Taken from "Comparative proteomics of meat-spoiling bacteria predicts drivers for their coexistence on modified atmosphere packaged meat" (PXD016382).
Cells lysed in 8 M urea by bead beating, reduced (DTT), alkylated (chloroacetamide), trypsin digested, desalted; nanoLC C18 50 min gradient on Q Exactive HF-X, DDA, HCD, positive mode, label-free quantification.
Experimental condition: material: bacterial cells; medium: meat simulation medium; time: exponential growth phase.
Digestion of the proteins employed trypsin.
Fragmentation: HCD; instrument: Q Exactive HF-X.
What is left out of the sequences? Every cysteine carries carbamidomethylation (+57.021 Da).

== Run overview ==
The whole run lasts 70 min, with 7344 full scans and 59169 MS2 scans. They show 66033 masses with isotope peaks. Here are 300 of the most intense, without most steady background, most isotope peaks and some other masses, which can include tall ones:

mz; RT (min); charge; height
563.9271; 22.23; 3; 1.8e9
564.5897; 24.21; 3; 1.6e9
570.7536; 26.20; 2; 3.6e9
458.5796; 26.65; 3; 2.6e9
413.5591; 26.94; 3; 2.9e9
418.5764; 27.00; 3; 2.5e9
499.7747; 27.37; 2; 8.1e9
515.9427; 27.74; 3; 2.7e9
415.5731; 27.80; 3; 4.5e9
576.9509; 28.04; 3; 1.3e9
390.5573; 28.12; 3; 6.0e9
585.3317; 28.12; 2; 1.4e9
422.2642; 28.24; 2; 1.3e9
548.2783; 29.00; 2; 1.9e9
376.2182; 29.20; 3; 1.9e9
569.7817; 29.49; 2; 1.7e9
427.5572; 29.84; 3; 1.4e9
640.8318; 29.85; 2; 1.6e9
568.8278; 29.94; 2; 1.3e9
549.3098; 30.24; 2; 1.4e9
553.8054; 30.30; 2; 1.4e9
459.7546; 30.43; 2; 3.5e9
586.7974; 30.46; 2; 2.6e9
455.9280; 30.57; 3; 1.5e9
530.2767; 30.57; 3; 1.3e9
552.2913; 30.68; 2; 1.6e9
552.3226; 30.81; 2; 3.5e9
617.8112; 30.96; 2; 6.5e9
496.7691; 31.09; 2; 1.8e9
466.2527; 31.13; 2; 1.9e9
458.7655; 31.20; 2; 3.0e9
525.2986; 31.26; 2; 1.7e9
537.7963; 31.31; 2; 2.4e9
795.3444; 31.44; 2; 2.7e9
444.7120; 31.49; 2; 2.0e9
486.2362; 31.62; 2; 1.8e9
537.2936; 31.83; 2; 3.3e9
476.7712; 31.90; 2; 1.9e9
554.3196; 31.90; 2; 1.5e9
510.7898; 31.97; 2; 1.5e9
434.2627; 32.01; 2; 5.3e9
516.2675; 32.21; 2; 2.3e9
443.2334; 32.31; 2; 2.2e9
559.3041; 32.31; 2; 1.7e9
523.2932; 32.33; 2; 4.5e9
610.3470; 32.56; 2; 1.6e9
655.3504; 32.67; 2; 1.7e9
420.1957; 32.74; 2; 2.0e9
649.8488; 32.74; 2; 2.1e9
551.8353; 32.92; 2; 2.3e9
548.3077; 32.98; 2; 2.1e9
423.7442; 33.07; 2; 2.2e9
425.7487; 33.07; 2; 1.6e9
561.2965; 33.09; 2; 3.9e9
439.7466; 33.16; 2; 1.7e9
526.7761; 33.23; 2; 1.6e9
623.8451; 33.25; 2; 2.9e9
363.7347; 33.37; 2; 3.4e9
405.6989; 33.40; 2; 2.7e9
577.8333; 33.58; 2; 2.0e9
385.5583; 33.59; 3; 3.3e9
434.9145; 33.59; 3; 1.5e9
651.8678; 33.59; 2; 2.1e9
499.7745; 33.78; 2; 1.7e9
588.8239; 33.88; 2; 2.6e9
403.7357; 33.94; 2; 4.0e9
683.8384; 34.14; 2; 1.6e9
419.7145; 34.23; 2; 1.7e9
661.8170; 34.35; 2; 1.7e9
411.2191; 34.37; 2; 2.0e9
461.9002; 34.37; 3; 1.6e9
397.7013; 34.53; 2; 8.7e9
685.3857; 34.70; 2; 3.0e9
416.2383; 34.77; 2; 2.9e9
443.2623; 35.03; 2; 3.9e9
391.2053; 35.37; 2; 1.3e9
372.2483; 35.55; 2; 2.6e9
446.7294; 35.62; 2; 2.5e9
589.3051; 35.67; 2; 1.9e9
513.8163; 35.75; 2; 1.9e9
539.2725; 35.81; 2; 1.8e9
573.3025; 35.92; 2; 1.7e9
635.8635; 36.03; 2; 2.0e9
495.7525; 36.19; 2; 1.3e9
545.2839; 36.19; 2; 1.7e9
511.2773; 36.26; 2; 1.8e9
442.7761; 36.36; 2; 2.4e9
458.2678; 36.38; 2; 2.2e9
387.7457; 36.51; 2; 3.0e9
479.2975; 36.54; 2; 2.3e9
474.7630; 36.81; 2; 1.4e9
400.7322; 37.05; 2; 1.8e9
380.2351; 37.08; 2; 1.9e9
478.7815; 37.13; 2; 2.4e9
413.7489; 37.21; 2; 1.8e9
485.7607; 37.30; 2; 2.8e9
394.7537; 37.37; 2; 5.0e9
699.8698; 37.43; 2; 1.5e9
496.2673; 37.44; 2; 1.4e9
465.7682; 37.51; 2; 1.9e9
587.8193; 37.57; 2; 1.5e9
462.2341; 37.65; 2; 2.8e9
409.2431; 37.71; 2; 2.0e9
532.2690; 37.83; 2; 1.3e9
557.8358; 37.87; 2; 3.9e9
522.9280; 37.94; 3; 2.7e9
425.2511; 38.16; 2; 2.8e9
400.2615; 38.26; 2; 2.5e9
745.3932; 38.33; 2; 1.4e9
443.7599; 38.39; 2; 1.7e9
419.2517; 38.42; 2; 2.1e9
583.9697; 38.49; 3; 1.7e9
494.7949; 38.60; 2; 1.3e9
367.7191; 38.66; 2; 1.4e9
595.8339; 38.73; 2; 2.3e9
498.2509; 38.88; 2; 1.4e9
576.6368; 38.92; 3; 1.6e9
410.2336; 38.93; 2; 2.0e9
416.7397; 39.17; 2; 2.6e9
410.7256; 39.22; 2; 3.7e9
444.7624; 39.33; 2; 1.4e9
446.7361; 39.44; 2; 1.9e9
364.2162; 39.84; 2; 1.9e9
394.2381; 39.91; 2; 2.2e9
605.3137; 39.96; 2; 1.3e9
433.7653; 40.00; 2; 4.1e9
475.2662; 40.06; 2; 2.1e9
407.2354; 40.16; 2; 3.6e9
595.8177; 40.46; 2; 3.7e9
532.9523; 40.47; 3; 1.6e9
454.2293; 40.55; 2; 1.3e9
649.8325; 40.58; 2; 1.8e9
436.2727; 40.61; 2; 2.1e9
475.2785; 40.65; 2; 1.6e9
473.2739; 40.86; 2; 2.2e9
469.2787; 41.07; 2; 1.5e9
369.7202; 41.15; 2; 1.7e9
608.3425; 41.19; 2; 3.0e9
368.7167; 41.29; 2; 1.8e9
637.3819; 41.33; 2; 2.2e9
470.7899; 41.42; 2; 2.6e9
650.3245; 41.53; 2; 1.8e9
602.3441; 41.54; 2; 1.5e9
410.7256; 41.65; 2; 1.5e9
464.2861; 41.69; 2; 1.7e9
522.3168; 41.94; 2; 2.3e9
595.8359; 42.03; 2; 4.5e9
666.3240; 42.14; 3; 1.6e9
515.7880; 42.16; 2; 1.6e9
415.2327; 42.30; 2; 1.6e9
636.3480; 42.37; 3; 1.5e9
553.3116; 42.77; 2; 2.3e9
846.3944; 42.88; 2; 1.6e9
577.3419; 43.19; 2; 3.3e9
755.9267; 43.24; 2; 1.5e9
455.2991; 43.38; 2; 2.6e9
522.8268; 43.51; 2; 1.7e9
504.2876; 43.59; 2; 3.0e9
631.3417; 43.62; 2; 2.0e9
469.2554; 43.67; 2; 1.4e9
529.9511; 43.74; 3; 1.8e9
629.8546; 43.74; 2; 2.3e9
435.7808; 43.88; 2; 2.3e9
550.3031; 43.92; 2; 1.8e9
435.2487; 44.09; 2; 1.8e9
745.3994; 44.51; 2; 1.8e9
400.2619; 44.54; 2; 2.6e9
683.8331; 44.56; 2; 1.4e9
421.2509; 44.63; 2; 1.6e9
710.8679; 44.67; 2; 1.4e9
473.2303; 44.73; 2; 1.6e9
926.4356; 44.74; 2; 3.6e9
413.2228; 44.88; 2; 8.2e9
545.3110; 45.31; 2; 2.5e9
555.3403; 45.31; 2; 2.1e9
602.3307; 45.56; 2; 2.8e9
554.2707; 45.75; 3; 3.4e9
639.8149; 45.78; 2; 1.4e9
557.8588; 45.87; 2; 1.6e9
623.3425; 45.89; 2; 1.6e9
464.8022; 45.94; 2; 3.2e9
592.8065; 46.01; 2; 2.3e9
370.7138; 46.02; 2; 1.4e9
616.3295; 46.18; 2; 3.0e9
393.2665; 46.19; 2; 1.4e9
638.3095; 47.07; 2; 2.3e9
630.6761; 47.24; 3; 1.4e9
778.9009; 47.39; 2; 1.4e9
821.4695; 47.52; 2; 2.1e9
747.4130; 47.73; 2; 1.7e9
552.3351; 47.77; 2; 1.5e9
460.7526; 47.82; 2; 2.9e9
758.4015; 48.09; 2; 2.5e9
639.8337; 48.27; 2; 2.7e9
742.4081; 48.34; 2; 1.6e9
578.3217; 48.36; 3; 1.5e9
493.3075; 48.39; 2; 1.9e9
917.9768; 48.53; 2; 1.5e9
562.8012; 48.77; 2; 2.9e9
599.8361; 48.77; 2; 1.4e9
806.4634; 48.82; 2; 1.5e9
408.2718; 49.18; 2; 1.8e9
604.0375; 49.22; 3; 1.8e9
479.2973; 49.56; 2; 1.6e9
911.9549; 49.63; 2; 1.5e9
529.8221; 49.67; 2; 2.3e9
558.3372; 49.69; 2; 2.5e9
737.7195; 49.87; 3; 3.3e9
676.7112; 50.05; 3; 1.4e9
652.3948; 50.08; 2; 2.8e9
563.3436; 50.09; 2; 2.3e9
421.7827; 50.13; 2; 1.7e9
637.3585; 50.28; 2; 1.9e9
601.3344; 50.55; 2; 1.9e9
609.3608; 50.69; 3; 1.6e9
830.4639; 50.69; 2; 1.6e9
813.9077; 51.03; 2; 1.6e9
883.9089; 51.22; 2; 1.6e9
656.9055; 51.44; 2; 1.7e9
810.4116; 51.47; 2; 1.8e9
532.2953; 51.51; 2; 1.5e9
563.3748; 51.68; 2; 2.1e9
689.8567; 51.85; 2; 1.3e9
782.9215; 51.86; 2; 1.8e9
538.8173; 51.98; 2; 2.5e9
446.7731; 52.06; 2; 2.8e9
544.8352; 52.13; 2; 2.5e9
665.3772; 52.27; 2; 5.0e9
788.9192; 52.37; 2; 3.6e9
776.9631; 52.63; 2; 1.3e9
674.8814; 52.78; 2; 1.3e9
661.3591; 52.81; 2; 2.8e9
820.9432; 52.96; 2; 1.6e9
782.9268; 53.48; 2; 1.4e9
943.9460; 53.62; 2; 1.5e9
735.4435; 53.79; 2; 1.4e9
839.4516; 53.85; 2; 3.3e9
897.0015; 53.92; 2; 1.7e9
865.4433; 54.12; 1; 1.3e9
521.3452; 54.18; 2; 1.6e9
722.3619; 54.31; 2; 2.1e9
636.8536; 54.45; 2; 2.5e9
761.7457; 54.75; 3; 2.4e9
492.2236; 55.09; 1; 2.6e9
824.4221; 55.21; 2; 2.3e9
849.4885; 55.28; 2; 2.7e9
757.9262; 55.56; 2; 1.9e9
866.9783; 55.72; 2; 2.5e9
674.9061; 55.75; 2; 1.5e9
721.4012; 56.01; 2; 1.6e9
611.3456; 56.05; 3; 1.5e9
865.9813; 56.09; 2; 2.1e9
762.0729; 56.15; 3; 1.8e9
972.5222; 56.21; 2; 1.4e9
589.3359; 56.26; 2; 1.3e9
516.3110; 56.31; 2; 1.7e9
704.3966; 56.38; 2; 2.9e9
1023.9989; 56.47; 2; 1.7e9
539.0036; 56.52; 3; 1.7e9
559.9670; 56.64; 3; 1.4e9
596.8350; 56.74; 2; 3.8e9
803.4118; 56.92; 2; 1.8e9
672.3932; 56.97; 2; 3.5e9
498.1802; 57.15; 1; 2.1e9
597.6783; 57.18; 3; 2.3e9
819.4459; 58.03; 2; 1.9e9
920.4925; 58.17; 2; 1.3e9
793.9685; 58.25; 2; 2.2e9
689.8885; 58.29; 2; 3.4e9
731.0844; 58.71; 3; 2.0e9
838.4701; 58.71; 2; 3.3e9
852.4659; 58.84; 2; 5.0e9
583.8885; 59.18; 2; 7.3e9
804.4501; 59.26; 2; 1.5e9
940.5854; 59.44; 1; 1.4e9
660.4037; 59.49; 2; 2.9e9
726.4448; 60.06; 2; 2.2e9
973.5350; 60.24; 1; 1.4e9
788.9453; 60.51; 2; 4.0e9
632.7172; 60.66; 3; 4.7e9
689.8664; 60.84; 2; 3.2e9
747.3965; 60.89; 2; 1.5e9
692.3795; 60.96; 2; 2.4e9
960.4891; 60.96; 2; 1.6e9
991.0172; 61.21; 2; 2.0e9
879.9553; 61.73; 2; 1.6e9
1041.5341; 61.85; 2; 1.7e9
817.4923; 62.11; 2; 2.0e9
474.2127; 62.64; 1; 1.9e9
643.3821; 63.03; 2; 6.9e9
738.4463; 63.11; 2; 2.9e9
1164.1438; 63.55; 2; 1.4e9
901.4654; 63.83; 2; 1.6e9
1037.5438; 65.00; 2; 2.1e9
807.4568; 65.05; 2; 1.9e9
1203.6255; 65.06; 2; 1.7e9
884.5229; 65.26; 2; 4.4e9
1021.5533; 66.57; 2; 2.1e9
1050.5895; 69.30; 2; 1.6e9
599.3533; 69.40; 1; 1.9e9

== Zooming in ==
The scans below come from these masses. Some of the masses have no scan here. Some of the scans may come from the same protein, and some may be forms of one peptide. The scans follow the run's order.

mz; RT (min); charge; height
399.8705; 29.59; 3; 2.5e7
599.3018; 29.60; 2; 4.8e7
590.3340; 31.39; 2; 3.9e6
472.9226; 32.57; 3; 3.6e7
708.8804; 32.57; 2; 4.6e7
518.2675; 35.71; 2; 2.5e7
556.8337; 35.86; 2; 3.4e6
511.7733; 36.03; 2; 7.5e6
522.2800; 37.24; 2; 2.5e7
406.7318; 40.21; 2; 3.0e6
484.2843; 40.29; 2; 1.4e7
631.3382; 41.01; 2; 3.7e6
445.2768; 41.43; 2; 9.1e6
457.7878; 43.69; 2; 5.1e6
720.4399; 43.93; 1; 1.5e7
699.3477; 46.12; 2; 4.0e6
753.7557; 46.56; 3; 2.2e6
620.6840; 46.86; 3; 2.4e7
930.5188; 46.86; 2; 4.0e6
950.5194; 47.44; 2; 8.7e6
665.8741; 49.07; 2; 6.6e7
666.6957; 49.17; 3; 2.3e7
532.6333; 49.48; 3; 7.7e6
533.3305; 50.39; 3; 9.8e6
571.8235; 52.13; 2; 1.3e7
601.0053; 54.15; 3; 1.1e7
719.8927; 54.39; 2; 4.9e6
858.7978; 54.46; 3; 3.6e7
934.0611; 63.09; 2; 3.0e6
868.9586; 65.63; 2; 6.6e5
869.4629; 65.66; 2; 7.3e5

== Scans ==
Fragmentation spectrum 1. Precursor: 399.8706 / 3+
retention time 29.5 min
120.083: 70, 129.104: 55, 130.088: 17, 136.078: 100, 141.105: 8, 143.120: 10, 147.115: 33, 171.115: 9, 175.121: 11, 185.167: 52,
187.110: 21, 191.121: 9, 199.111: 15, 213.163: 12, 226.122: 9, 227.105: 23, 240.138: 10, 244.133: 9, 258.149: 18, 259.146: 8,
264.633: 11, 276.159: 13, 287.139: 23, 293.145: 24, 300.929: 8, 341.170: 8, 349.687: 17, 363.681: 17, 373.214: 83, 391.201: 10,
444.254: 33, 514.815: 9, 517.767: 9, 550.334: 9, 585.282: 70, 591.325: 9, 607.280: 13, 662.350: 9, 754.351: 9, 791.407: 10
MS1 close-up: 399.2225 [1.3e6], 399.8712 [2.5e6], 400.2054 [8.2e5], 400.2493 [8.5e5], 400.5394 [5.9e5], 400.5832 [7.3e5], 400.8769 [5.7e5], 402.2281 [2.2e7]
Assignment: YDKEAFAPEK, probability 99%
Protein: acetyl-CoA C-acetyltransferase (mevB, A0A1D2KQ86)
Ion assignments: {"147.115": "y1 +K", "276.159": "y2 +E", "373.214": "y3 +P", "187.110": "y3²⁺", "444.254": "y4 +A", "591.325": "y5 +F", "791.407": "y7 +EA", "517.767": "y9²⁺ +DK", "607.280": "b5", "754.351": "b6 +F", "129.104": "y1-H2O", "130.088": "y1-NH3", "258.149": "y2-H2O", "199.111": "internal PE-CO", "227.105": "internal PE", "244.133": "internal DK", "120.083": "imm F", "136.078": "imm Y"}

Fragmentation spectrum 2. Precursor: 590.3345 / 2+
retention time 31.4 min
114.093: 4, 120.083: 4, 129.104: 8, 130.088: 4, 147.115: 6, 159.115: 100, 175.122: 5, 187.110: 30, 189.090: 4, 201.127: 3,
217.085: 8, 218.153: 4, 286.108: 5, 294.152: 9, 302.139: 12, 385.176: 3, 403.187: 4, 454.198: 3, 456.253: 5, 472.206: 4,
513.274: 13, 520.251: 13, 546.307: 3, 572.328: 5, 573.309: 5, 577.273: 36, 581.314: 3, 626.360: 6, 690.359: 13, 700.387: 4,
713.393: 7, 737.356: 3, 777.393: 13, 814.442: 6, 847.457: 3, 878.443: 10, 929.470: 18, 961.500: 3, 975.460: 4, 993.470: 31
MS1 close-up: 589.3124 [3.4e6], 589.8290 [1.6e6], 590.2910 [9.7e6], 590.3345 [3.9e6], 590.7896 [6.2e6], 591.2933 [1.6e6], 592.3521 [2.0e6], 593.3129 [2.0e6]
Assignment: RNSLGTAFNAK picked at isotope +1, probability 65%
Protein: DNA-binding protein (CNY62_12500, A0A291KJJ5), if the peptide is right
Ion assignments: {"147.115": "y1 +K", "218.153": "y2 +A", "700.387": "b7", "847.457": "b8 +F", "961.500": "b9 +N", "129.104": "y1-H2O", "130.088": "y1-NH3", "201.127": "y2-NH3", "581.314": "parent-NH3²⁺", "120.083": "imm F"}

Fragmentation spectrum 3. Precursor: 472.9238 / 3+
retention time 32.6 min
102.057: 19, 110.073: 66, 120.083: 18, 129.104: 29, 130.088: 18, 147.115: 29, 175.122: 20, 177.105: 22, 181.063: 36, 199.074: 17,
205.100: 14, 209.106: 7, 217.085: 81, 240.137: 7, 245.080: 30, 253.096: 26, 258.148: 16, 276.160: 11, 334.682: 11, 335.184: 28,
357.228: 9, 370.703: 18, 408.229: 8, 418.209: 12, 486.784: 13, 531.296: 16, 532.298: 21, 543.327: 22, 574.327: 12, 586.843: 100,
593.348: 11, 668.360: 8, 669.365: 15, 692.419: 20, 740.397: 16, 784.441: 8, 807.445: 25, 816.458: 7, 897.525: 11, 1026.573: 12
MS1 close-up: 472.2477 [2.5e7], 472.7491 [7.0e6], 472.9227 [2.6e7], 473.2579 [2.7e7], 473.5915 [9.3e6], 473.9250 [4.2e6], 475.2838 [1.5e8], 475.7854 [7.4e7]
Assignment: DESIRPQTTLEK, probability 99%
Protein: acetyl-CoA C-acetyltransferase (mevB, A0A1D2KQ86)
Ion assignments: {"147.115": "y1 +K", "276.160": "y2 +E", "816.458": "y7", "486.784": "y8²⁺ +R", "543.327": "y9²⁺ +I", "586.843": "y10²⁺ +S", "245.080": "b2 +DE", "129.104": "y1-H2O", "130.088": "y1-NH3", "258.148": "y2-H2O", "217.085": "a2", "357.228": "internal SIR", "102.057": "imm E"}

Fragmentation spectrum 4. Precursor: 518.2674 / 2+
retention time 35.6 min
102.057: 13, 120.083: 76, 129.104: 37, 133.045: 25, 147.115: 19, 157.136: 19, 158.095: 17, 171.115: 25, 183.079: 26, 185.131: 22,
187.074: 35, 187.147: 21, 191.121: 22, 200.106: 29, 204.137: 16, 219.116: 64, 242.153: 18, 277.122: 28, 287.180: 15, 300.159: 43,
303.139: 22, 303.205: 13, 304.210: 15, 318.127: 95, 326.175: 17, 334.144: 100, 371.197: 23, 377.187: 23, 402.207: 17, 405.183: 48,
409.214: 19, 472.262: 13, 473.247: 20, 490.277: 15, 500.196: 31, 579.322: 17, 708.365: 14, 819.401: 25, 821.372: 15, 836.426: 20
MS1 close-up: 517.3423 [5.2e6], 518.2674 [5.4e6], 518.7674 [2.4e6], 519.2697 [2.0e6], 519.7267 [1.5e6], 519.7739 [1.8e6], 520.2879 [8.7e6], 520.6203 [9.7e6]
Assignment: AQQEGLFDK, probability 99%
Protein: acetyl-CoA C-acetyltransferase (mevB, A0A1D2KQ86)
Ion assignments: {"147.115": "y1 +K", "409.214": "y3 +FD", "579.322": "y5 +GL", "708.365": "y6 +E", "836.426": "y7 +Q", "200.106": "b2 +AQ", "129.104": "y1-H2O", "819.401": "y7-NH3", "183.079": "b2-NH3", "300.159": "internal EGL", "102.057": "imm E", "120.083": "imm F"}

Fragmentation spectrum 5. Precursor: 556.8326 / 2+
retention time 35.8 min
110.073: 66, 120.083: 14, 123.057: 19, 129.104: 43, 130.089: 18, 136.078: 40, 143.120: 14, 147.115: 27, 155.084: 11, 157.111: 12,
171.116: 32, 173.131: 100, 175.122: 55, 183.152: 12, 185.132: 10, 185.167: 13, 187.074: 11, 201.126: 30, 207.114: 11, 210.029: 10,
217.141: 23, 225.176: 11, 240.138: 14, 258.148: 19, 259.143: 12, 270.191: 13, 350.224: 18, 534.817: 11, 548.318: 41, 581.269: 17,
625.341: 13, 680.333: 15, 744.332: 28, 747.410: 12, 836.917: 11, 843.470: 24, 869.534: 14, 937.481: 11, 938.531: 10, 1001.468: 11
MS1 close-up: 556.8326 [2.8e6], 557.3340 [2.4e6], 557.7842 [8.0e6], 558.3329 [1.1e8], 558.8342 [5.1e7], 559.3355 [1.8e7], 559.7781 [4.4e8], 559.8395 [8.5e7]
Assignment: RIPEELVTR, probability 90%
Protein: DNA primase (dnaG, A0A2X0PY11)
Ion assignments: {"175.122": "y1 +R", "843.470": "y7", "270.191": "b2 +RI", "625.341": "b5 +PEE", "938.531": "b8 +LVT", "157.111": "y1-H2O", "259.143": "y2-NH3", "350.224": "b3-NH3", "240.138": "b4-NH3²⁺", "548.318": "parent-NH3²⁺"}

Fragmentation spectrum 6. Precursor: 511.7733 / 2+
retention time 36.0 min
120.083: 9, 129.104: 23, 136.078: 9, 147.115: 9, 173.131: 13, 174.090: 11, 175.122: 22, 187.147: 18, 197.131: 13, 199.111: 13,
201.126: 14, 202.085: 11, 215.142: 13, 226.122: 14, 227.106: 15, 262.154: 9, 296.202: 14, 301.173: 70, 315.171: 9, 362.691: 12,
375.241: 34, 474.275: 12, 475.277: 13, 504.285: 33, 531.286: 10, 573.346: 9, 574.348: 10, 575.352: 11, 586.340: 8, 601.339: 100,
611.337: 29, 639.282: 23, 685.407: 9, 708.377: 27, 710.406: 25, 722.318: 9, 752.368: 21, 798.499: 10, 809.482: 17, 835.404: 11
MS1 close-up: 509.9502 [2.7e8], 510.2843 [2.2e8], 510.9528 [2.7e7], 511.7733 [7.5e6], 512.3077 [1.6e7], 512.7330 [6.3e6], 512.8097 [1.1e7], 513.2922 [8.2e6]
Assignment: NSLGTAFNAK, probability 90%
Protein: DNA-binding protein (CNY62_12500, A0A291KJJ5)
Ion assignments: {"147.115": "y1 +K", "708.377": "y7", "202.085": "b2 +NS", "315.171": "b3 +L", "201.126": "y2-NH3", "174.090": "a2", "120.083": "imm F"}

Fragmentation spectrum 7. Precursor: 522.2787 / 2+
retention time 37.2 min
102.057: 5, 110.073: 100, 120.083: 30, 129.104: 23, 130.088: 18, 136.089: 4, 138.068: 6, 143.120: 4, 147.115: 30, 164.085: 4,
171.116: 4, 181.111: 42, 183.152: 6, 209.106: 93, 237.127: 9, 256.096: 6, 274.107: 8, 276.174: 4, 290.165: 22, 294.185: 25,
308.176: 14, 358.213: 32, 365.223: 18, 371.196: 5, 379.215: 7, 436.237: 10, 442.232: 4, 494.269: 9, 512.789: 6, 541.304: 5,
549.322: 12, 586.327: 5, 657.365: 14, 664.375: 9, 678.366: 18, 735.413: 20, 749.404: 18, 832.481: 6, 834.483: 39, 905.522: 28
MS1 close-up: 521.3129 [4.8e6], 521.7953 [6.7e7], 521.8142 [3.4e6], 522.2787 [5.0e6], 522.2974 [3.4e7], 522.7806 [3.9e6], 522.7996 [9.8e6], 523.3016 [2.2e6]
Assignment: DGTIAIDPGGK, probability 99%
Protein: DNA-binding protein (CNY62_12500, A0A291KJJ5)
Ion assignments: {"147.115": "y1 +K", "358.213": "y4 +PGG", "237.127": "y5²⁺ +D", "586.327": "y6 +I", "657.365": "y7 +A", "274.107": "b3 +DGT", "129.104": "y1-H2O", "130.088": "y1-NH3", "256.096": "b3-H2O"}
Apparently also in the isolation window: HAVAGIEAFK, 2+, precursor 521.80. Ions: b2 209.106, y2 294.185, b3 308.176, y3 365.223, b4 379.215, b5 436.237, y4 494.269, b6 549.322, y6 664.375, b7 678.366, y7 735.413, b8 749.404, y8 834.483, y9 905.522

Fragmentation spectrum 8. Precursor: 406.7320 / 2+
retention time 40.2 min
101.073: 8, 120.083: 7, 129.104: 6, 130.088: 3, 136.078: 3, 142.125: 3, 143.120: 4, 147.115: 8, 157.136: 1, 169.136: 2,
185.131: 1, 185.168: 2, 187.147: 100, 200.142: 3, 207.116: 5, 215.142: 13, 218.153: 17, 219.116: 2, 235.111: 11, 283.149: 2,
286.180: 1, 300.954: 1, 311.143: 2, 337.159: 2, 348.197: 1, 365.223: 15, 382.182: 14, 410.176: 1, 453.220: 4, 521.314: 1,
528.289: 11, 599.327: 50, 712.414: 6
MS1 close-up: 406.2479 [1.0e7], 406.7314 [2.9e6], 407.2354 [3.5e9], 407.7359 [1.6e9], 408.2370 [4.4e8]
Assignment: unknown

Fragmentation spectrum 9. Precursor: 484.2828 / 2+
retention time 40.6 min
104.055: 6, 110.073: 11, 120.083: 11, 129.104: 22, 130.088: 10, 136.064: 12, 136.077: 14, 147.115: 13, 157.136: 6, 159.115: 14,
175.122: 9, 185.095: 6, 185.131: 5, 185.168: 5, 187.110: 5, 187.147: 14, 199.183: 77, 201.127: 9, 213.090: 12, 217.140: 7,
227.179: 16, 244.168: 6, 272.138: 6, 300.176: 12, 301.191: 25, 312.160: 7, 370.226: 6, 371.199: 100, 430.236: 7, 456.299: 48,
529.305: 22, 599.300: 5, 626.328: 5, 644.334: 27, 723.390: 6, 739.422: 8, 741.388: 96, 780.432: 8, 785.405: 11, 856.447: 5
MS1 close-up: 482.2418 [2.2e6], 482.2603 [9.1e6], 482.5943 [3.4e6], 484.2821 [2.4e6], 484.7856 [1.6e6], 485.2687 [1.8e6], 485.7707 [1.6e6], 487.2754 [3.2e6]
Assignment: LLPDVEGPK, probability 99%
Protein: DNA primase (dnaG, A0A2X0PY11)
Ion assignments: {"147.115": "y1 +K", "244.168": "y2 +P", "301.191": "y3 +G", "430.236": "y4 +E", "529.305": "y5 +V", "644.334": "y6 +D", "741.388": "y7 +P", "371.199": "y7²⁺", "227.179": "b2 +LL", "129.104": "y1-H2O", "130.088": "y1-NH3", "626.328": "y6-H2O", "199.183": "a2", "185.095": "internal PD-CO", "213.090": "internal PD", "312.160": "internal PDV"}

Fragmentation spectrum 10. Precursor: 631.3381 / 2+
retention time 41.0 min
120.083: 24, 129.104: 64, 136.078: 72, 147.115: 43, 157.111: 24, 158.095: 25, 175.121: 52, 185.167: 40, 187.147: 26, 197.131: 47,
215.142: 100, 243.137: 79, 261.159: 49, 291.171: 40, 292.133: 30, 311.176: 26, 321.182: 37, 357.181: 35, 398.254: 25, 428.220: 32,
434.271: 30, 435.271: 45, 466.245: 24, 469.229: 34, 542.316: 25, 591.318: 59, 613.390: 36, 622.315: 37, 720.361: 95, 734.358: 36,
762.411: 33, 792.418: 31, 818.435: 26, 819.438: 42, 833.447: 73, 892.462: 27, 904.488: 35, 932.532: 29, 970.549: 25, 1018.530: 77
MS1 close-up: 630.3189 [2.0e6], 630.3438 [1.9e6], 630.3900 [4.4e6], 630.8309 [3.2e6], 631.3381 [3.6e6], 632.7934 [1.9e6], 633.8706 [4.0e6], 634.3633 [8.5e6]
Assignment: LENALETVSER picked at isotope +1, probability 99%
Protein: Sporulation initiation inhibitor protein Soj (CNY62_05855, A0A1D2KG98)
Ion assignments: {"175.121": "y1 +R", "591.318": "y5", "720.361": "y6 +E", "833.447": "y7 +L", "904.488": "y8 +A", "1018.530": "y9 +N", "243.137": "b2 +LE", "357.181": "b3 +N", "428.220": "b4 +A", "157.111": "y1-H2O", "158.095": "y1-NH3", "215.142": "a2", "622.315": "parent-NH3²⁺"}

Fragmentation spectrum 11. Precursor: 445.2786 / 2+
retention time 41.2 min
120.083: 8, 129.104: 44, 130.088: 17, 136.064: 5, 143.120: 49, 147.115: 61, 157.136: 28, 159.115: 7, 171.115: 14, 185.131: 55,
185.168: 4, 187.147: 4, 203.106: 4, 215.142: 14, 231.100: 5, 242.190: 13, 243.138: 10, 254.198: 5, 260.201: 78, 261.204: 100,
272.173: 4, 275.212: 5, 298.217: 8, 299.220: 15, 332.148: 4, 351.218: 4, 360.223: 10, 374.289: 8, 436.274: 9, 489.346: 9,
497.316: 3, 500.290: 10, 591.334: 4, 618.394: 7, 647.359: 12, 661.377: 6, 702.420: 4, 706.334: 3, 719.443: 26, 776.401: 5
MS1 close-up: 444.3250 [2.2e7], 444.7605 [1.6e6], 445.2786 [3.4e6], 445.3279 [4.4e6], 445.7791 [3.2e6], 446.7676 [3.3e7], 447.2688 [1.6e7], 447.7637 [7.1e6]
Assignment: KLMGLQAK picked at isotope +1, probability 15%; alternatively LGTTVLSAK, probability 10%
More than one peptide fits the precursor and some of the fragments.
Protein: Copper-exporting P-type ATPase (CNY62_07920, A0A1D2LYV5), if the peptide is right
Ion assignments for the first candidate: {"147.115": "y1 +K", "647.359": "y6", "242.190": "b2 +KL", "272.173": "b5²⁺ +MGL", "130.088": "y1-NH3"}

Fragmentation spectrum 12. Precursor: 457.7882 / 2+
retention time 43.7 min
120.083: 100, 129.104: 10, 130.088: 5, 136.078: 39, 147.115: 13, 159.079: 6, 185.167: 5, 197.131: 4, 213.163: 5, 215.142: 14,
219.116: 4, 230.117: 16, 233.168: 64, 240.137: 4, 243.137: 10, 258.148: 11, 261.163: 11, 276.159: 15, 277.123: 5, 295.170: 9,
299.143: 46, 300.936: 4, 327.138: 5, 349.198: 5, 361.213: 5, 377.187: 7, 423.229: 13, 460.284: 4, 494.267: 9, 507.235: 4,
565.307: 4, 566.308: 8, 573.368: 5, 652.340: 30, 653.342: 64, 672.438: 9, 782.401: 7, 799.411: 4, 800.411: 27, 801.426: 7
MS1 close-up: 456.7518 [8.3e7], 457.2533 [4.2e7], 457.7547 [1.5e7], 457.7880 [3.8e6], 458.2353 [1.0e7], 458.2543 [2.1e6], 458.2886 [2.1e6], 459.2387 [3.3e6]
Assignment: LEVIVVDK, probability 90%
Protein: Copper-exporting P-type ATPase (CNY62_07920, A0A1D2LYV5)
Ion assignments: {"147.115": "y1 +K", "361.213": "y3 +VD", "460.284": "y4 +V", "573.368": "y5 +I", "672.438": "y6 +V", "243.137": "b2 +LE", "129.104": "y1-H2O", "130.088": "y1-NH3", "215.142": "a2"}

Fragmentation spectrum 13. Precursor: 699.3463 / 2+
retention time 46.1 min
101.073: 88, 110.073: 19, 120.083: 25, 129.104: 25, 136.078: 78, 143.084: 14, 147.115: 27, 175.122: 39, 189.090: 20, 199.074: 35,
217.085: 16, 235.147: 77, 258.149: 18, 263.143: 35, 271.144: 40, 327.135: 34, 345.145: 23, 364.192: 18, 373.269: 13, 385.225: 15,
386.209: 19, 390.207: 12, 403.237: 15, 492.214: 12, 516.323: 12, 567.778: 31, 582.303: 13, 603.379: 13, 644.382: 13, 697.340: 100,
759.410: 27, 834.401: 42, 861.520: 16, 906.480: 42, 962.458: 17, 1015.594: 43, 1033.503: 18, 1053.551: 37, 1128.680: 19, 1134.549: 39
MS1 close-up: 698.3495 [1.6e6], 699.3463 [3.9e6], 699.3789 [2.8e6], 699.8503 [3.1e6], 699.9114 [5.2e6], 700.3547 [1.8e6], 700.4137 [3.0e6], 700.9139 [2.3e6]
Assignment: DTQFFDQIQQK, probability 99%
Protein: DNA primase (dnaG, A0A2X0PY11)
Ion assignments: {"147.115": "y1 +K", "403.237": "y3 +QQ", "516.323": "y4 +I", "644.382": "y5 +Q", "759.410": "y6 +D", "906.480": "y7 +F", "1053.551": "y8 +F", "217.085": "b2 +DT", "345.145": "b3 +Q", "492.214": "b4 +F", "129.104": "y1-H2O", "258.149": "y2-NH3", "385.225": "y3-H2O", "386.209": "y3-NH3", "582.303": "y9-H2O²⁺", "199.074": "b2-H2O", "327.135": "b3-H2O", "189.090": "a2", "101.073": "imm Q", "120.083": "imm F"}
Apparently also in the isolation window: AAQLGQQVTLIEK, 2+, precursor 699.91. Ions: b2 143.084, b3 271.144, y5 603.379, y9 1015.594, y10 1128.680

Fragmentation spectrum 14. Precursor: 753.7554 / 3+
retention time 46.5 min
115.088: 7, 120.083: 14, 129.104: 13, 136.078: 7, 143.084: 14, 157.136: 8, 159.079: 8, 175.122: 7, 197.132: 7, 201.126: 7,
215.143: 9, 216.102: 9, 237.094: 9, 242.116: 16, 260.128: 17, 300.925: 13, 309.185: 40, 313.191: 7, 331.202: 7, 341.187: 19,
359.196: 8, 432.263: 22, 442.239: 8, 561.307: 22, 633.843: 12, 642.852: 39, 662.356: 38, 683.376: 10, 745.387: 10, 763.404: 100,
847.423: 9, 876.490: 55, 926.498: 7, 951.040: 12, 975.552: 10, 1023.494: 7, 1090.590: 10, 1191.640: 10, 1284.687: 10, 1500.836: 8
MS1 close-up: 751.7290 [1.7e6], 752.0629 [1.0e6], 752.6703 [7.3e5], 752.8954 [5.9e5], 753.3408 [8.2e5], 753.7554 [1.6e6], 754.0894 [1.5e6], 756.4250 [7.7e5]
Assignment: TGTVTNGKPVLTDVITTEGVTR, probability 99%
Protein: Copper-exporting P-type ATPase (CNY62_07920, A0A1D2LYV5)
Ion assignments: {"175.122": "y1 +R", "432.263": "y4 +GVT", "561.307": "y5 +E", "662.356": "y6 +T", "763.404": "y7 +T", "876.490": "y8 +I", "975.552": "y9 +V", "1090.590": "y10 +D", "1191.640": "y11 +T", "1500.836": "y14 +PVL", "951.040": "y18²⁺", "159.079": "b2 +TG", "260.128": "b3 +T", "359.196": "b4 +V", "1284.687": "b13", "642.852": "b13²⁺", "745.387": "y7-H2O", "242.116": "b3-H2O", "341.187": "b4-H2O", "442.239": "b5-H2O", "633.843": "b13-H2O²⁺", "683.376": "b14-H2O²⁺", "331.202": "a4", "197.132": "internal PV", "201.126": "internal TV", "215.143": "internal LT", "216.102": "internal TN"}

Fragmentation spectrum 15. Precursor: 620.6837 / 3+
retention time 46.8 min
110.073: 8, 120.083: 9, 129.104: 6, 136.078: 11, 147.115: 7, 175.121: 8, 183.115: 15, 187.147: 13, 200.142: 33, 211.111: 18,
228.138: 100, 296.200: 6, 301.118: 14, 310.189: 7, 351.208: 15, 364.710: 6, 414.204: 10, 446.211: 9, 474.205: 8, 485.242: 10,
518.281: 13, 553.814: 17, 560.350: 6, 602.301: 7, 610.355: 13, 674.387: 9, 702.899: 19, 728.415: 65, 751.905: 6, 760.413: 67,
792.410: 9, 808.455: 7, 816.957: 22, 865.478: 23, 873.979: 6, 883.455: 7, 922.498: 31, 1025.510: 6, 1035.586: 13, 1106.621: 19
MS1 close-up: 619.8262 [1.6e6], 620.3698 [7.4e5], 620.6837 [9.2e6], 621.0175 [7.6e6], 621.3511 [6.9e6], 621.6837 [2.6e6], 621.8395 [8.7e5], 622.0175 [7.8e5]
Assignment: ININ[+0.9840]GGAIALGHPIGASGAR, probability 99%
Protein: acetyl-CoA C-acetyltransferase (mevB, A0A1D2KQ86)
Ion assignments: {"175.121": "y1 +R", "518.281": "y6", "728.415": "y8 +PI", "364.710": "y8²⁺", "865.478": "y9 +H", "922.498": "y10 +G", "1035.586": "y11 +L", "1106.621": "y12 +A", "553.814": "y12²⁺", "610.355": "y13²⁺ +I", "674.387": "y15²⁺ +GA", "702.899": "y16²⁺ +G", "760.413": "y17²⁺ +N[+0.9840]", "816.957": "y18²⁺ +I", "873.979": "y19²⁺ +N", "228.138": "b2 +IN", "751.905": "y17-NH3²⁺", "211.111": "b2-NH3", "200.142": "a2", "301.118": "internal N[+0.9840]GGA", "110.073": "imm H"}

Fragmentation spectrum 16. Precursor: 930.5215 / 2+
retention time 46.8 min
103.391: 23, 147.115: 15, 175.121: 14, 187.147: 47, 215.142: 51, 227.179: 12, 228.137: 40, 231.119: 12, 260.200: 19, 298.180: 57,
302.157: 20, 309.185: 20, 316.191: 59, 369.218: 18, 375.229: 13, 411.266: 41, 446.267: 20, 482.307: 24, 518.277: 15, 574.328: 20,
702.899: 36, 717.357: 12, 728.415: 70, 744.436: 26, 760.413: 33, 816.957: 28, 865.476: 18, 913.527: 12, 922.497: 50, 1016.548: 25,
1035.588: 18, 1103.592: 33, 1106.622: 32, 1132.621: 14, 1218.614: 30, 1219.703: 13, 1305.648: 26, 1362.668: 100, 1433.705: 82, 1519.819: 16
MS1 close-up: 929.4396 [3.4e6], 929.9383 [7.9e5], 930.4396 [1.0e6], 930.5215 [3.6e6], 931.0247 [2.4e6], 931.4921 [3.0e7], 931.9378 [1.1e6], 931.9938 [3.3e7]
Same neutral mass as scan 15, at another charge and at about the same time. Shared peaks include that scan's y8, y9, y10, y11, y12, y16²⁺, y17²⁺ and y18²⁺.
Assignment: ININ[+0.9840]GGAIALGHPIGASGAR, probability 99%
Protein: acetyl-CoA C-acetyltransferase (mevB, A0A1D2KQ86)
Ion assignments: {"175.121": "y1 +R", "518.277": "y6", "728.415": "y8 +PI", "865.476": "y9 +H", "922.497": "y10 +G", "1035.588": "y11 +L", "1106.622": "y12 +A", "1219.703": "y13 +I", "702.899": "y16²⁺ +GGA", "1519.819": "y17 +N[+0.9840]", "760.413": "y17²⁺", "816.957": "y18²⁺ +I", "228.137": "b2 +IN", "1132.621": "b12"}

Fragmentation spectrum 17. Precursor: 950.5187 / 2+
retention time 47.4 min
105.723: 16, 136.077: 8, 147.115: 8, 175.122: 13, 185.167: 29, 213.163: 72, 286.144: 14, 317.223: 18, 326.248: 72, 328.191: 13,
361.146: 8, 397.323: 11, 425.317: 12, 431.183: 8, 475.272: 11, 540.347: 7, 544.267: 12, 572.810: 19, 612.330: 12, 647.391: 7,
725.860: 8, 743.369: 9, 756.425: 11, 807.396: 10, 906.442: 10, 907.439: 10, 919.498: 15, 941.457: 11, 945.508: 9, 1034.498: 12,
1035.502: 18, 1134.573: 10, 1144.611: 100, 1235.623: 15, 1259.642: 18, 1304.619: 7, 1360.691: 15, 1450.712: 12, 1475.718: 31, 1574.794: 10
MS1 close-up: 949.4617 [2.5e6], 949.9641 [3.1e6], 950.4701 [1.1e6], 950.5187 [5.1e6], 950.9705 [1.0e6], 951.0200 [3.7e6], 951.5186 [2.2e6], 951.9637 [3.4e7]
Assignment: VLLVDTDPQGNTSSGVGIK, probability 99%
Protein: Sporulation initiation inhibitor protein Soj (CNY62_05855, A0A1D2KG98)
Ion assignments: {"147.115": "y1 +K", "317.223": "y3 +GI", "919.498": "y10", "1144.611": "y12 +PQ", "572.810": "y12²⁺", "1259.642": "y13 +D", "1360.691": "y14 +T", "1475.718": "y15 +D", "1574.794": "y16 +V", "213.163": "b2 +VL", "326.248": "b3 +L", "425.317": "b4 +V", "540.347": "b5 +D", "756.425": "b7 +TD", "185.167": "a2", "397.323": "a4", "328.191": "internal LVD", "431.183": "internal VDTD"}

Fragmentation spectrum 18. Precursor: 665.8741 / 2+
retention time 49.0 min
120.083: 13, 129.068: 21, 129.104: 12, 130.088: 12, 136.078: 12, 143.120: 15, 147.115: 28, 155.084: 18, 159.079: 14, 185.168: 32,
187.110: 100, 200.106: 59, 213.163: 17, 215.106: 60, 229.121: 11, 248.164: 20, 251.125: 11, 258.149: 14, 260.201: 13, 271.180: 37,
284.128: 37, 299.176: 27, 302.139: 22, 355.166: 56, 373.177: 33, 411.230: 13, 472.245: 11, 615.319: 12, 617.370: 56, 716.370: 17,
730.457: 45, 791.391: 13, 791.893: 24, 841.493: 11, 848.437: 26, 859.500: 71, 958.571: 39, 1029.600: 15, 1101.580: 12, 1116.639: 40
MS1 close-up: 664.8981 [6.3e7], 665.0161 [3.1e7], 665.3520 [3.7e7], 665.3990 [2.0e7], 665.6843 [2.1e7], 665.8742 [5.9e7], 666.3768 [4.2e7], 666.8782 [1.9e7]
Assignment: DVSAVELGSNVIK, probability 99%
Protein: acetyl-CoA C-acetyltransferase (mevB, A0A1D2KQ86)
Ion assignments: {"147.115": "y1 +K", "260.201": "y2 +I", "617.370": "y6", "730.457": "y7 +L", "859.500": "y8 +E", "958.571": "y9 +V", "1029.600": "y10 +A", "1116.639": "y11 +S", "215.106": "b2 +DV", "302.139": "b3 +S", "373.177": "b4 +A", "472.245": "b5 +V", "129.104": "y1-H2O", "130.088": "y1-NH3", "841.493": "y8-H2O", "284.128": "b3-H2O", "355.166": "b4-H2O", "187.110": "a2", "159.079": "internal SA", "185.168": "internal VI-CO", "213.163": "internal VI", "229.121": "internal VE", "258.149": "internal VSA"}
Apparently also in the isolation window: AGAVIGTDHAAEAITGFYTK, 3+, precursor 665.01. Ions: b2 129.068, b3 200.106, y2 248.164, b4 299.176, y3 411.230, y5 615.319, y6 716.370

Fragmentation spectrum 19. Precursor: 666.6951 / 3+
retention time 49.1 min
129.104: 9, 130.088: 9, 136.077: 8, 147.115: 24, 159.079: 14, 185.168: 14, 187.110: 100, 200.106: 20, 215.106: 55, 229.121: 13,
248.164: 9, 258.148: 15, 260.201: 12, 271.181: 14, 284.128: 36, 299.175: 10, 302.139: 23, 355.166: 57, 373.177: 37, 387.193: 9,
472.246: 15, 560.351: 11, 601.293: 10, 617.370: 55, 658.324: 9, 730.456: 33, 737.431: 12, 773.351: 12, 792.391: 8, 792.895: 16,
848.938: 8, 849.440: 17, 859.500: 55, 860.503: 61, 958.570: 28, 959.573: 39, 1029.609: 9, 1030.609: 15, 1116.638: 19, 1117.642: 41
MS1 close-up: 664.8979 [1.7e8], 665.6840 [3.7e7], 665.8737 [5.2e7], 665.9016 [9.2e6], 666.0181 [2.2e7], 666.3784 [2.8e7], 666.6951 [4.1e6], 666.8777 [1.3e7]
Relative to scan 18, the neutral mass is about 667.33 Da heavier. Recurring here: that scan's y1, y2, y6, y7, y8, y9, y10 and y11.
Assignment: FGGMFKDVSAVELGSNVIK, probability 99%
Protein: acetyl-CoA C-acetyltransferase (mevB, A0A1D2KQ86)
Ion assignments: {"147.115": "y1 +K", "260.201": "y2 +I", "560.351": "y5 +SNV", "617.370": "y6 +G", "730.456": "y7 +L", "859.500": "y8 +E", "958.570": "y9 +V", "1029.609": "y10 +A", "1116.638": "y11 +S", "129.104": "y1-H2O", "130.088": "y1-NH3", "258.148": "internal VSA", "284.128": "internal DVS-H2O", "302.139": "internal DVS", "373.177": "internal DVSA", "387.193": "internal SAVE"}

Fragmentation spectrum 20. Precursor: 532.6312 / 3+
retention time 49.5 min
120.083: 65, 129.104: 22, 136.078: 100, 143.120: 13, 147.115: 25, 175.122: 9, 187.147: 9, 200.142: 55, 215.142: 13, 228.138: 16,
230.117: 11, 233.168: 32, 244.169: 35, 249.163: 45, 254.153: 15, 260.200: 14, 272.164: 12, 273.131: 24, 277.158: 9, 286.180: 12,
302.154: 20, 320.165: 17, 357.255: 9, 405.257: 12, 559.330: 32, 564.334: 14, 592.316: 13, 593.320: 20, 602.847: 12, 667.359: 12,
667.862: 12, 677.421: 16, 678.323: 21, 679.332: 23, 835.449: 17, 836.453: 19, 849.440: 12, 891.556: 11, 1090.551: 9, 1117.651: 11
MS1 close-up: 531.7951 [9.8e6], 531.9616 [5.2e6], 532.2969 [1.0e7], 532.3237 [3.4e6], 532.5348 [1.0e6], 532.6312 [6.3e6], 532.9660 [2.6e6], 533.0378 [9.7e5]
Assignment: YLNSPETLLFNKR picked at isotope +1, probability 90%; alternatively YLN[+0.9840]SPETLLFNKR, probability 5%
Deamidation and a 13C precursor both add about 1 Da.
Protein: DNA primase (dnaG, A0A2X0PY11)
Ion assignments for the first candidate: {"175.122": "y1 +R", "564.334": "y4 +FNK", "677.421": "y5 +L", "891.556": "y7 +TL", "1117.651": "y9 +PE", "559.330": "y9²⁺", "602.847": "y10²⁺ +S", "277.158": "b2 +YL", "249.163": "a2", "120.083": "imm F", "136.078": "imm Y"}

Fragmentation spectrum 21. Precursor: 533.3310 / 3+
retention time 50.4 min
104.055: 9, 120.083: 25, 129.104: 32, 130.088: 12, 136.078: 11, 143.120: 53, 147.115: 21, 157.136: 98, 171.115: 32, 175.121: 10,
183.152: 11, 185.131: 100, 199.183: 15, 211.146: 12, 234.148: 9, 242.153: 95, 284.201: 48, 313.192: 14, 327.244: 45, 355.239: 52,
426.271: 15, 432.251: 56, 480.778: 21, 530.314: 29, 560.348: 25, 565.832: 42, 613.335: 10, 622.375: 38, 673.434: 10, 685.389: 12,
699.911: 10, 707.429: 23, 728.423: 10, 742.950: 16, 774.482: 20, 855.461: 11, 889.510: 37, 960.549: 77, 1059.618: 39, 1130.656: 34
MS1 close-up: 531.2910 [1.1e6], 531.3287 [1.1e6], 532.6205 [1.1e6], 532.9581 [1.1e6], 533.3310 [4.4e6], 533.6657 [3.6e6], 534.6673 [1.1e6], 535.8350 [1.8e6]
Assignment: IAGIIAVADTIKPTSK, probability 99%
Protein: Copper-exporting P-type ATPase (CNY62_07920, A0A1D2LYV5)
Ion assignments: {"147.115": "y1 +K", "234.148": "y2 +S", "432.251": "y4 +PT", "560.348": "y5 +K", "673.434": "y6 +I", "774.482": "y7 +T", "889.510": "y8 +D", "960.549": "y9 +A", "480.778": "y9²⁺", "1059.618": "y10 +V", "530.314": "y10²⁺", "1130.656": "y11 +A", "565.832": "y11²⁺", "622.375": "y12²⁺ +I", "707.429": "y14²⁺ +GI", "742.950": "y15²⁺ +A", "185.131": "b2 +IA", "242.153": "b3 +G", "355.239": "b4 +I", "129.104": "y1-H2O", "130.088": "y1-NH3", "157.136": "a2", "327.244": "a4", "143.120": "internal GI-CO", "171.115": "internal GI", "284.201": "internal GII"}

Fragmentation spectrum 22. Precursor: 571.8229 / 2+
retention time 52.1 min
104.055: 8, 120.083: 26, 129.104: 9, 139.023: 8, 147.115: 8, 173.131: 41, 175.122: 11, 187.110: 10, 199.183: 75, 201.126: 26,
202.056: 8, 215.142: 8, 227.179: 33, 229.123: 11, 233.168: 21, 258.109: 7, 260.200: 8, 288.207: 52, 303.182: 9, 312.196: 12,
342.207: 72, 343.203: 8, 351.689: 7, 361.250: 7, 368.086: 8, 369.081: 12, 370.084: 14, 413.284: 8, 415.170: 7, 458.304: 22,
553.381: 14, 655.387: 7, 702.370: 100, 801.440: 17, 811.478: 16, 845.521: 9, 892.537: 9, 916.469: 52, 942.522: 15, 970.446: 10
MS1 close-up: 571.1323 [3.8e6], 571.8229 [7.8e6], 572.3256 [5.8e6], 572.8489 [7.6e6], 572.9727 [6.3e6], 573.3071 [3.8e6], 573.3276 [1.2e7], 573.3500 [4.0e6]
Assignment: LIDVPMADIR, probability 99%
Protein: Copper-exporting P-type ATPase (CNY62_07920, A0A1D2LYV5)
Ion assignments: {"175.122": "y1 +R", "288.207": "y2 +I", "702.370": "y6", "351.689": "y6²⁺", "801.440": "y7 +V", "916.469": "y8 +D", "227.179": "b2 +LI", "342.207": "b3 +D", "199.183": "a2", "201.126": "internal ID-CO", "229.123": "internal ID", "415.170": "internal PMAD", "104.055": "imm M"}

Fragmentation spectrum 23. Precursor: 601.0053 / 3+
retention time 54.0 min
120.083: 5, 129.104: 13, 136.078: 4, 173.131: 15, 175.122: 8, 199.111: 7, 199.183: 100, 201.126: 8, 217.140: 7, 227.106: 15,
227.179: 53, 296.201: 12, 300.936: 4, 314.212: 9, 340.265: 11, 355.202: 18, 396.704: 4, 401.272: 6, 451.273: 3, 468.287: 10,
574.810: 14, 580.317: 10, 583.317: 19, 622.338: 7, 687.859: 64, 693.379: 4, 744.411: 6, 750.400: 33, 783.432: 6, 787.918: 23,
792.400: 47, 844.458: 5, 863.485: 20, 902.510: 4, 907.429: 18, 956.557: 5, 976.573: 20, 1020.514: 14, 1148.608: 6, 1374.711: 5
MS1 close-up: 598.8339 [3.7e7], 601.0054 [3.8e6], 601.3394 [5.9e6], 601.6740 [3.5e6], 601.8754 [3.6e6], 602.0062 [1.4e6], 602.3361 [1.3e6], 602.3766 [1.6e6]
Assignment: IISLPEKLDPDEYIR, probability 99%
Protein: DNA primase (dnaG, A0A2X0PY11)
Ion assignments: {"175.122": "y1 +R", "451.273": "y3 +YI", "580.317": "y4 +E", "792.400": "y6 +PD", "396.704": "y6²⁺", "907.429": "y7 +D", "1020.514": "y8 +L", "1148.608": "y9 +K", "574.810": "y9²⁺", "1374.711": "y11 +PE", "687.859": "y11²⁺", "787.918": "y13²⁺ +SL", "844.458": "y14²⁺ +I", "227.179": "b2 +II", "314.212": "b3 +S", "296.201": "b3-H2O", "199.183": "a2", "173.131": "internal IS-CO", "199.111": "internal PE-CO", "201.126": "internal IS", "227.106": "internal PE", "355.202": "internal PEK", "468.287": "internal LPEK", "583.317": "internal PEKLD", "136.078": "imm Y"}

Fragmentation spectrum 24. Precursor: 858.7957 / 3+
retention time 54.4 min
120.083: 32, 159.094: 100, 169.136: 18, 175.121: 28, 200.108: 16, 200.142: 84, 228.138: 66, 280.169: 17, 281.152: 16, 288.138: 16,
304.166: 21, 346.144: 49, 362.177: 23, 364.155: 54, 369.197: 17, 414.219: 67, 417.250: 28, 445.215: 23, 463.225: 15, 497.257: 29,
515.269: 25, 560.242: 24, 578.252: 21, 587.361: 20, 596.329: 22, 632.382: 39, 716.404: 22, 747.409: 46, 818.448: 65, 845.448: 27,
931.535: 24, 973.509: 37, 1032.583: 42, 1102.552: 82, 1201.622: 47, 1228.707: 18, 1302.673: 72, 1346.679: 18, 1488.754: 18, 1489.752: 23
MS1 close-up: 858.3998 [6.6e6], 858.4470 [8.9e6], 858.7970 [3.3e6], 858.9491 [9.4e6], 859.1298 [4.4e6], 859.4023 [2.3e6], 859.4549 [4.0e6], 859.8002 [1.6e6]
Assignment: AQQEGLFDKEISPVTLADGTVVTR, probability 90%
Protein: acetyl-CoA C-acetyltransferase (mevB, A0A1D2KQ86)
Ion assignments: {"175.121": "y1 +R", "632.382": "y6", "747.409": "y7 +D", "818.448": "y8 +A", "931.535": "y9 +L", "1032.583": "y10 +T", "1228.707": "y12 +PV", "200.108": "b2 +AQ", "1346.679": "b12", "120.083": "imm F"}
Apparently also in the isolation window: NLWTVEQEEAVIER, 2+, precursor 858.45. Ions: b2 228.138, y2 304.166, b3 414.219, y3 417.250, b4 515.269, y5 587.361, y6 716.404, y7 845.448, y8 973.509, y9 1102.552, y10 1201.622, y11 1302.673, y12 1488.754

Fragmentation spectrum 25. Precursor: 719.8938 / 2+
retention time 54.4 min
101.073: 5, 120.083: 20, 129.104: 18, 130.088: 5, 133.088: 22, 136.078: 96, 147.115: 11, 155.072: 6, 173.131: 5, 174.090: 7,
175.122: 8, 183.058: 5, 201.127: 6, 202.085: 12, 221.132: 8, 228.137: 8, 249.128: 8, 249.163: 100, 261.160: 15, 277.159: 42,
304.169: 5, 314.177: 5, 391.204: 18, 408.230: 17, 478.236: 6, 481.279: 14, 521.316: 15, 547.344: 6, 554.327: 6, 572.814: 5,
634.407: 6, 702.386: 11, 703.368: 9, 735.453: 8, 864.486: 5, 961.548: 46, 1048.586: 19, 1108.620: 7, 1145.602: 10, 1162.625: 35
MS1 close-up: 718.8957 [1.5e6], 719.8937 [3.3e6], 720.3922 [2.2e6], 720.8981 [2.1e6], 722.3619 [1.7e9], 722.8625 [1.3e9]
Assignment: YLNSPETLLFNK, probability 99%
Protein: DNA primase (dnaG, A0A2X0PY11)
Ion assignments: {"147.115": "y1 +K", "261.160": "y2 +N", "408.230": "y3 +F", "521.316": "y4 +L", "634.407": "y5 +L", "735.453": "y6 +T", "961.548": "y8 +PE", "481.279": "y8²⁺", "1048.586": "y9 +S", "1162.625": "y10 +N", "277.159": "b2 +YL", "391.204": "b3 +N", "478.236": "b4 +S", "129.104": "y1-H2O", "130.088": "y1-NH3", "1145.602": "y10-NH3", "572.814": "y10-H2O²⁺", "249.163": "a2", "174.090": "internal NS-CO", "202.085": "internal NS", "228.137": "internal LN", "554.327": "internal PETLL", "120.083": "imm F", "136.078": "imm Y"}

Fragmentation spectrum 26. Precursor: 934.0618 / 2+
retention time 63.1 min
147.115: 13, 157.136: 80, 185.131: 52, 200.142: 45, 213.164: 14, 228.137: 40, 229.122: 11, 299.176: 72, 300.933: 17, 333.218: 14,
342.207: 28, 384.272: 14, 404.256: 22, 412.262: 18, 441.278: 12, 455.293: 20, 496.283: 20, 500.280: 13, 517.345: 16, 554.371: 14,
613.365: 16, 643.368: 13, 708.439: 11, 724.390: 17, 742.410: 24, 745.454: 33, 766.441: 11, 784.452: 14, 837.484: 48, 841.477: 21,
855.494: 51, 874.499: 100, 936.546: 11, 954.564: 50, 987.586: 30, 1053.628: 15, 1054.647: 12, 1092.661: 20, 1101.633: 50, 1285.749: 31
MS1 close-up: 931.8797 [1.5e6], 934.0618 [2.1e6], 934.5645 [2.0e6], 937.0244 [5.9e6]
Assignment: no peptide assigned

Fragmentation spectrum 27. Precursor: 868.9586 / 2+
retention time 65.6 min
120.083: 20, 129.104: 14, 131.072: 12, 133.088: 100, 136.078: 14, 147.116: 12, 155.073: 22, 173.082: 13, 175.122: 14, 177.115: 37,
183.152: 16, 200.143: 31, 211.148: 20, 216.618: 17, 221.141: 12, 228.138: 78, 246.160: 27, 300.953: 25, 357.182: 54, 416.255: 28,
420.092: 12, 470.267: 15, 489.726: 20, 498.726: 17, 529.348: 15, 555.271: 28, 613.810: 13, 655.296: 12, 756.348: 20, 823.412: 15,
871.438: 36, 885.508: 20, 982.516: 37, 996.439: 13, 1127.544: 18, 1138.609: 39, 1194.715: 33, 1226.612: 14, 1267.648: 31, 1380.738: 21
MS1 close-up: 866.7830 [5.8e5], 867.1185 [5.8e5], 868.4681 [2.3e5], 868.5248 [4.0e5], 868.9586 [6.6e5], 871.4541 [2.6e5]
Assignment: NLEIEGVLLTMYDAR, probability 99%
Protein: Sporulation initiation inhibitor protein Soj (CNY62_05855, A0A1D2KG98)
Ion assignments: {"175.122": "y1 +R", "246.160": "y2 +A", "655.296": "y5 +MYD", "756.348": "y6 +T", "982.516": "y8 +LL", "1138.609": "y10 +GV", "1267.648": "y11 +E", "1380.738": "y12 +I", "228.138": "b2 +NL", "357.182": "b3 +E", "470.267": "b4 +I", "200.143": "a2", "136.078": "imm Y"}

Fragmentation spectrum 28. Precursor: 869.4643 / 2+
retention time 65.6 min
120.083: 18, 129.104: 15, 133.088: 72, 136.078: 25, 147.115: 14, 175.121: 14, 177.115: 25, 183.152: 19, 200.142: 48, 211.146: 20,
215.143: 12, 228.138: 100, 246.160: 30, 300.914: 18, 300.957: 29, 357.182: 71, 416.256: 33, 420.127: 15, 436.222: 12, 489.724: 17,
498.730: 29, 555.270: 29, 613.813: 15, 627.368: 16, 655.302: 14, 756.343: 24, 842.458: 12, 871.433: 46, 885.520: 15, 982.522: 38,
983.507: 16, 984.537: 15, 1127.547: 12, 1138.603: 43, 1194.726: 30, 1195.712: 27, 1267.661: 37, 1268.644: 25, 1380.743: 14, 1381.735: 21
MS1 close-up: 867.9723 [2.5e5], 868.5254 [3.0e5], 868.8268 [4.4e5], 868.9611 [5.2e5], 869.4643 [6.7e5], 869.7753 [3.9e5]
Assignment: NLEIEGVLLTMYDAR picked at isotope +1, probability 99%
Protein: Sporulation initiation inhibitor protein Soj (CNY62_05855, A0A1D2KG98)
Ion assignments: {"175.121": "y1 +R", "246.160": "y2 +A", "655.302": "y5 +MYD", "756.343": "y6 +T", "982.522": "y8 +LL", "1138.603": "y10 +GV", "1267.661": "y11 +E", "1380.743": "y12 +I", "228.138": "b2 +NL", "357.182": "b3 +E", "200.142": "a2", "136.078": "imm Y", "1381.735": "y12 M+1"}

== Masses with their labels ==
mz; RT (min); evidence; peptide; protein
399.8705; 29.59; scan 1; YDKEAFAPEK; mevB
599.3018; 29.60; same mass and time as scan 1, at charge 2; YDKEAFAPEK; mevB
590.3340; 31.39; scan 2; RNSLGTAFNAK picked at isotope +1 (uncertain); DNA-binding protein (A0A291KJJ5), if the peptide is right
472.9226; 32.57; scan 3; DESIRPQTTLEK; mevB
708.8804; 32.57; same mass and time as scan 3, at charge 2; DESIRPQTTLEK; mevB
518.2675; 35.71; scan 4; AQQEGLFDK; mevB
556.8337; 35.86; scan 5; RIPEELVTR; dnaG
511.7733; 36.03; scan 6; NSLGTAFNAK; DNA-binding protein (A0A291KJJ5)
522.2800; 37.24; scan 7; DGTIAIDPGGK; DNA-binding protein (A0A291KJJ5)
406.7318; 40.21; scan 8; unknown; -
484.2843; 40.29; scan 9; LLPDVEGPK; dnaG
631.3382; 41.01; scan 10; LENALETVSER picked at isotope +1; Sporulation initiation inhibitor protein Soj (A0A1D2KG98)
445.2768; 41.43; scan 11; KLMGLQAK picked at isotope +1 (only a guess); Copper-exporting P-type ATPase (A0A1D2LYV5), if the peptide is right
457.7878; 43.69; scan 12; LEVIVVDK; Copper-exporting P-type ATPase (A0A1D2LYV5)
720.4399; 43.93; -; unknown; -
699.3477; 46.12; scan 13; DTQFFDQIQQK; dnaG
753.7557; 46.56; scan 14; TGTVTNGKPVLTDVITTEGVTR; Copper-exporting P-type ATPase (A0A1D2LYV5)
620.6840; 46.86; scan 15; ININ[+0.9840]GGAIALGHPIGASGAR; mevB
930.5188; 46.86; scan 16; ININ[+0.9840]GGAIALGHPIGASGAR; mevB
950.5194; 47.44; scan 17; VLLVDTDPQGNTSSGVGIK; Sporulation initiation inhibitor protein Soj (A0A1D2KG98)
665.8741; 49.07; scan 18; DVSAVELGSNVIK; mevB
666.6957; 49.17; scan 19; FGGMFKDVSAVELGSNVIK; mevB
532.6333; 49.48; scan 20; YLNSPETLLFNKR picked at isotope +1; dnaG
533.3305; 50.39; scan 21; IAGIIAVADTIKPTSK; Copper-exporting P-type ATPase (A0A1D2LYV5)
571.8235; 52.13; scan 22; LIDVPMADIR; Copper-exporting P-type ATPase (A0A1D2LYV5)
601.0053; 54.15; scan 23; IISLPEKLDPDEYIR; dnaG
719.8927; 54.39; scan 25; YLNSPETLLFNK; dnaG
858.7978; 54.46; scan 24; AQQEGLFDKEISPVTLADGTVVTR; mevB
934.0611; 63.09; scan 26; unknown; -
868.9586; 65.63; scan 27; NLEIEGVLLTMYDAR; Sporulation initiation inhibitor protein Soj (A0A1D2KG98)
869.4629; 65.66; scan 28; NLEIEGVLLTMYDAR picked at isotope +1; Sporulation initiation inhibitor protein Soj (A0A1D2KG98)

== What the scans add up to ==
- Scans 1, 3, 4, 15, 16, 18, 19 and 24: 7 peptides of acetyl-CoA C-acetyltransferase (mevB, A0A1D2KQ86). These scans cover residues 17-35, 128-137, 188-223 and 333-352 of its 388 residues.
- Scans 5, 9, 13, 20, 23 and 25: 6 peptides of DNA primase (dnaG, A0A2X0PY11). These scans cover residues 4-12, 230-251, 344-358 and 479-489 of its 605 residues.
- Scans 6 and 7: 2 peptides of DNA-binding protein (CNY62_12500, A0A291KJJ5). These scans cover residues 31-41 and 63-72 of its 94 residues. Scan 2 may belong here too.
- Scans 10, 17, 27 and 28: 3 peptides of Sporulation initiation inhibitor protein Soj (CNY62_05855, A0A1D2KG98). These scans cover residues 34-52, 108-118 and 175-189 of its 253 residues.
- Scans 12, 14, 21 and 22: 4 peptides of Copper-exporting P-type ATPase (CNY62_07920, A0A1D2LYV5). These scans cover residues 309-318, 493-522 and 619-634 of its 805 residues. Scan 11 may belong here too.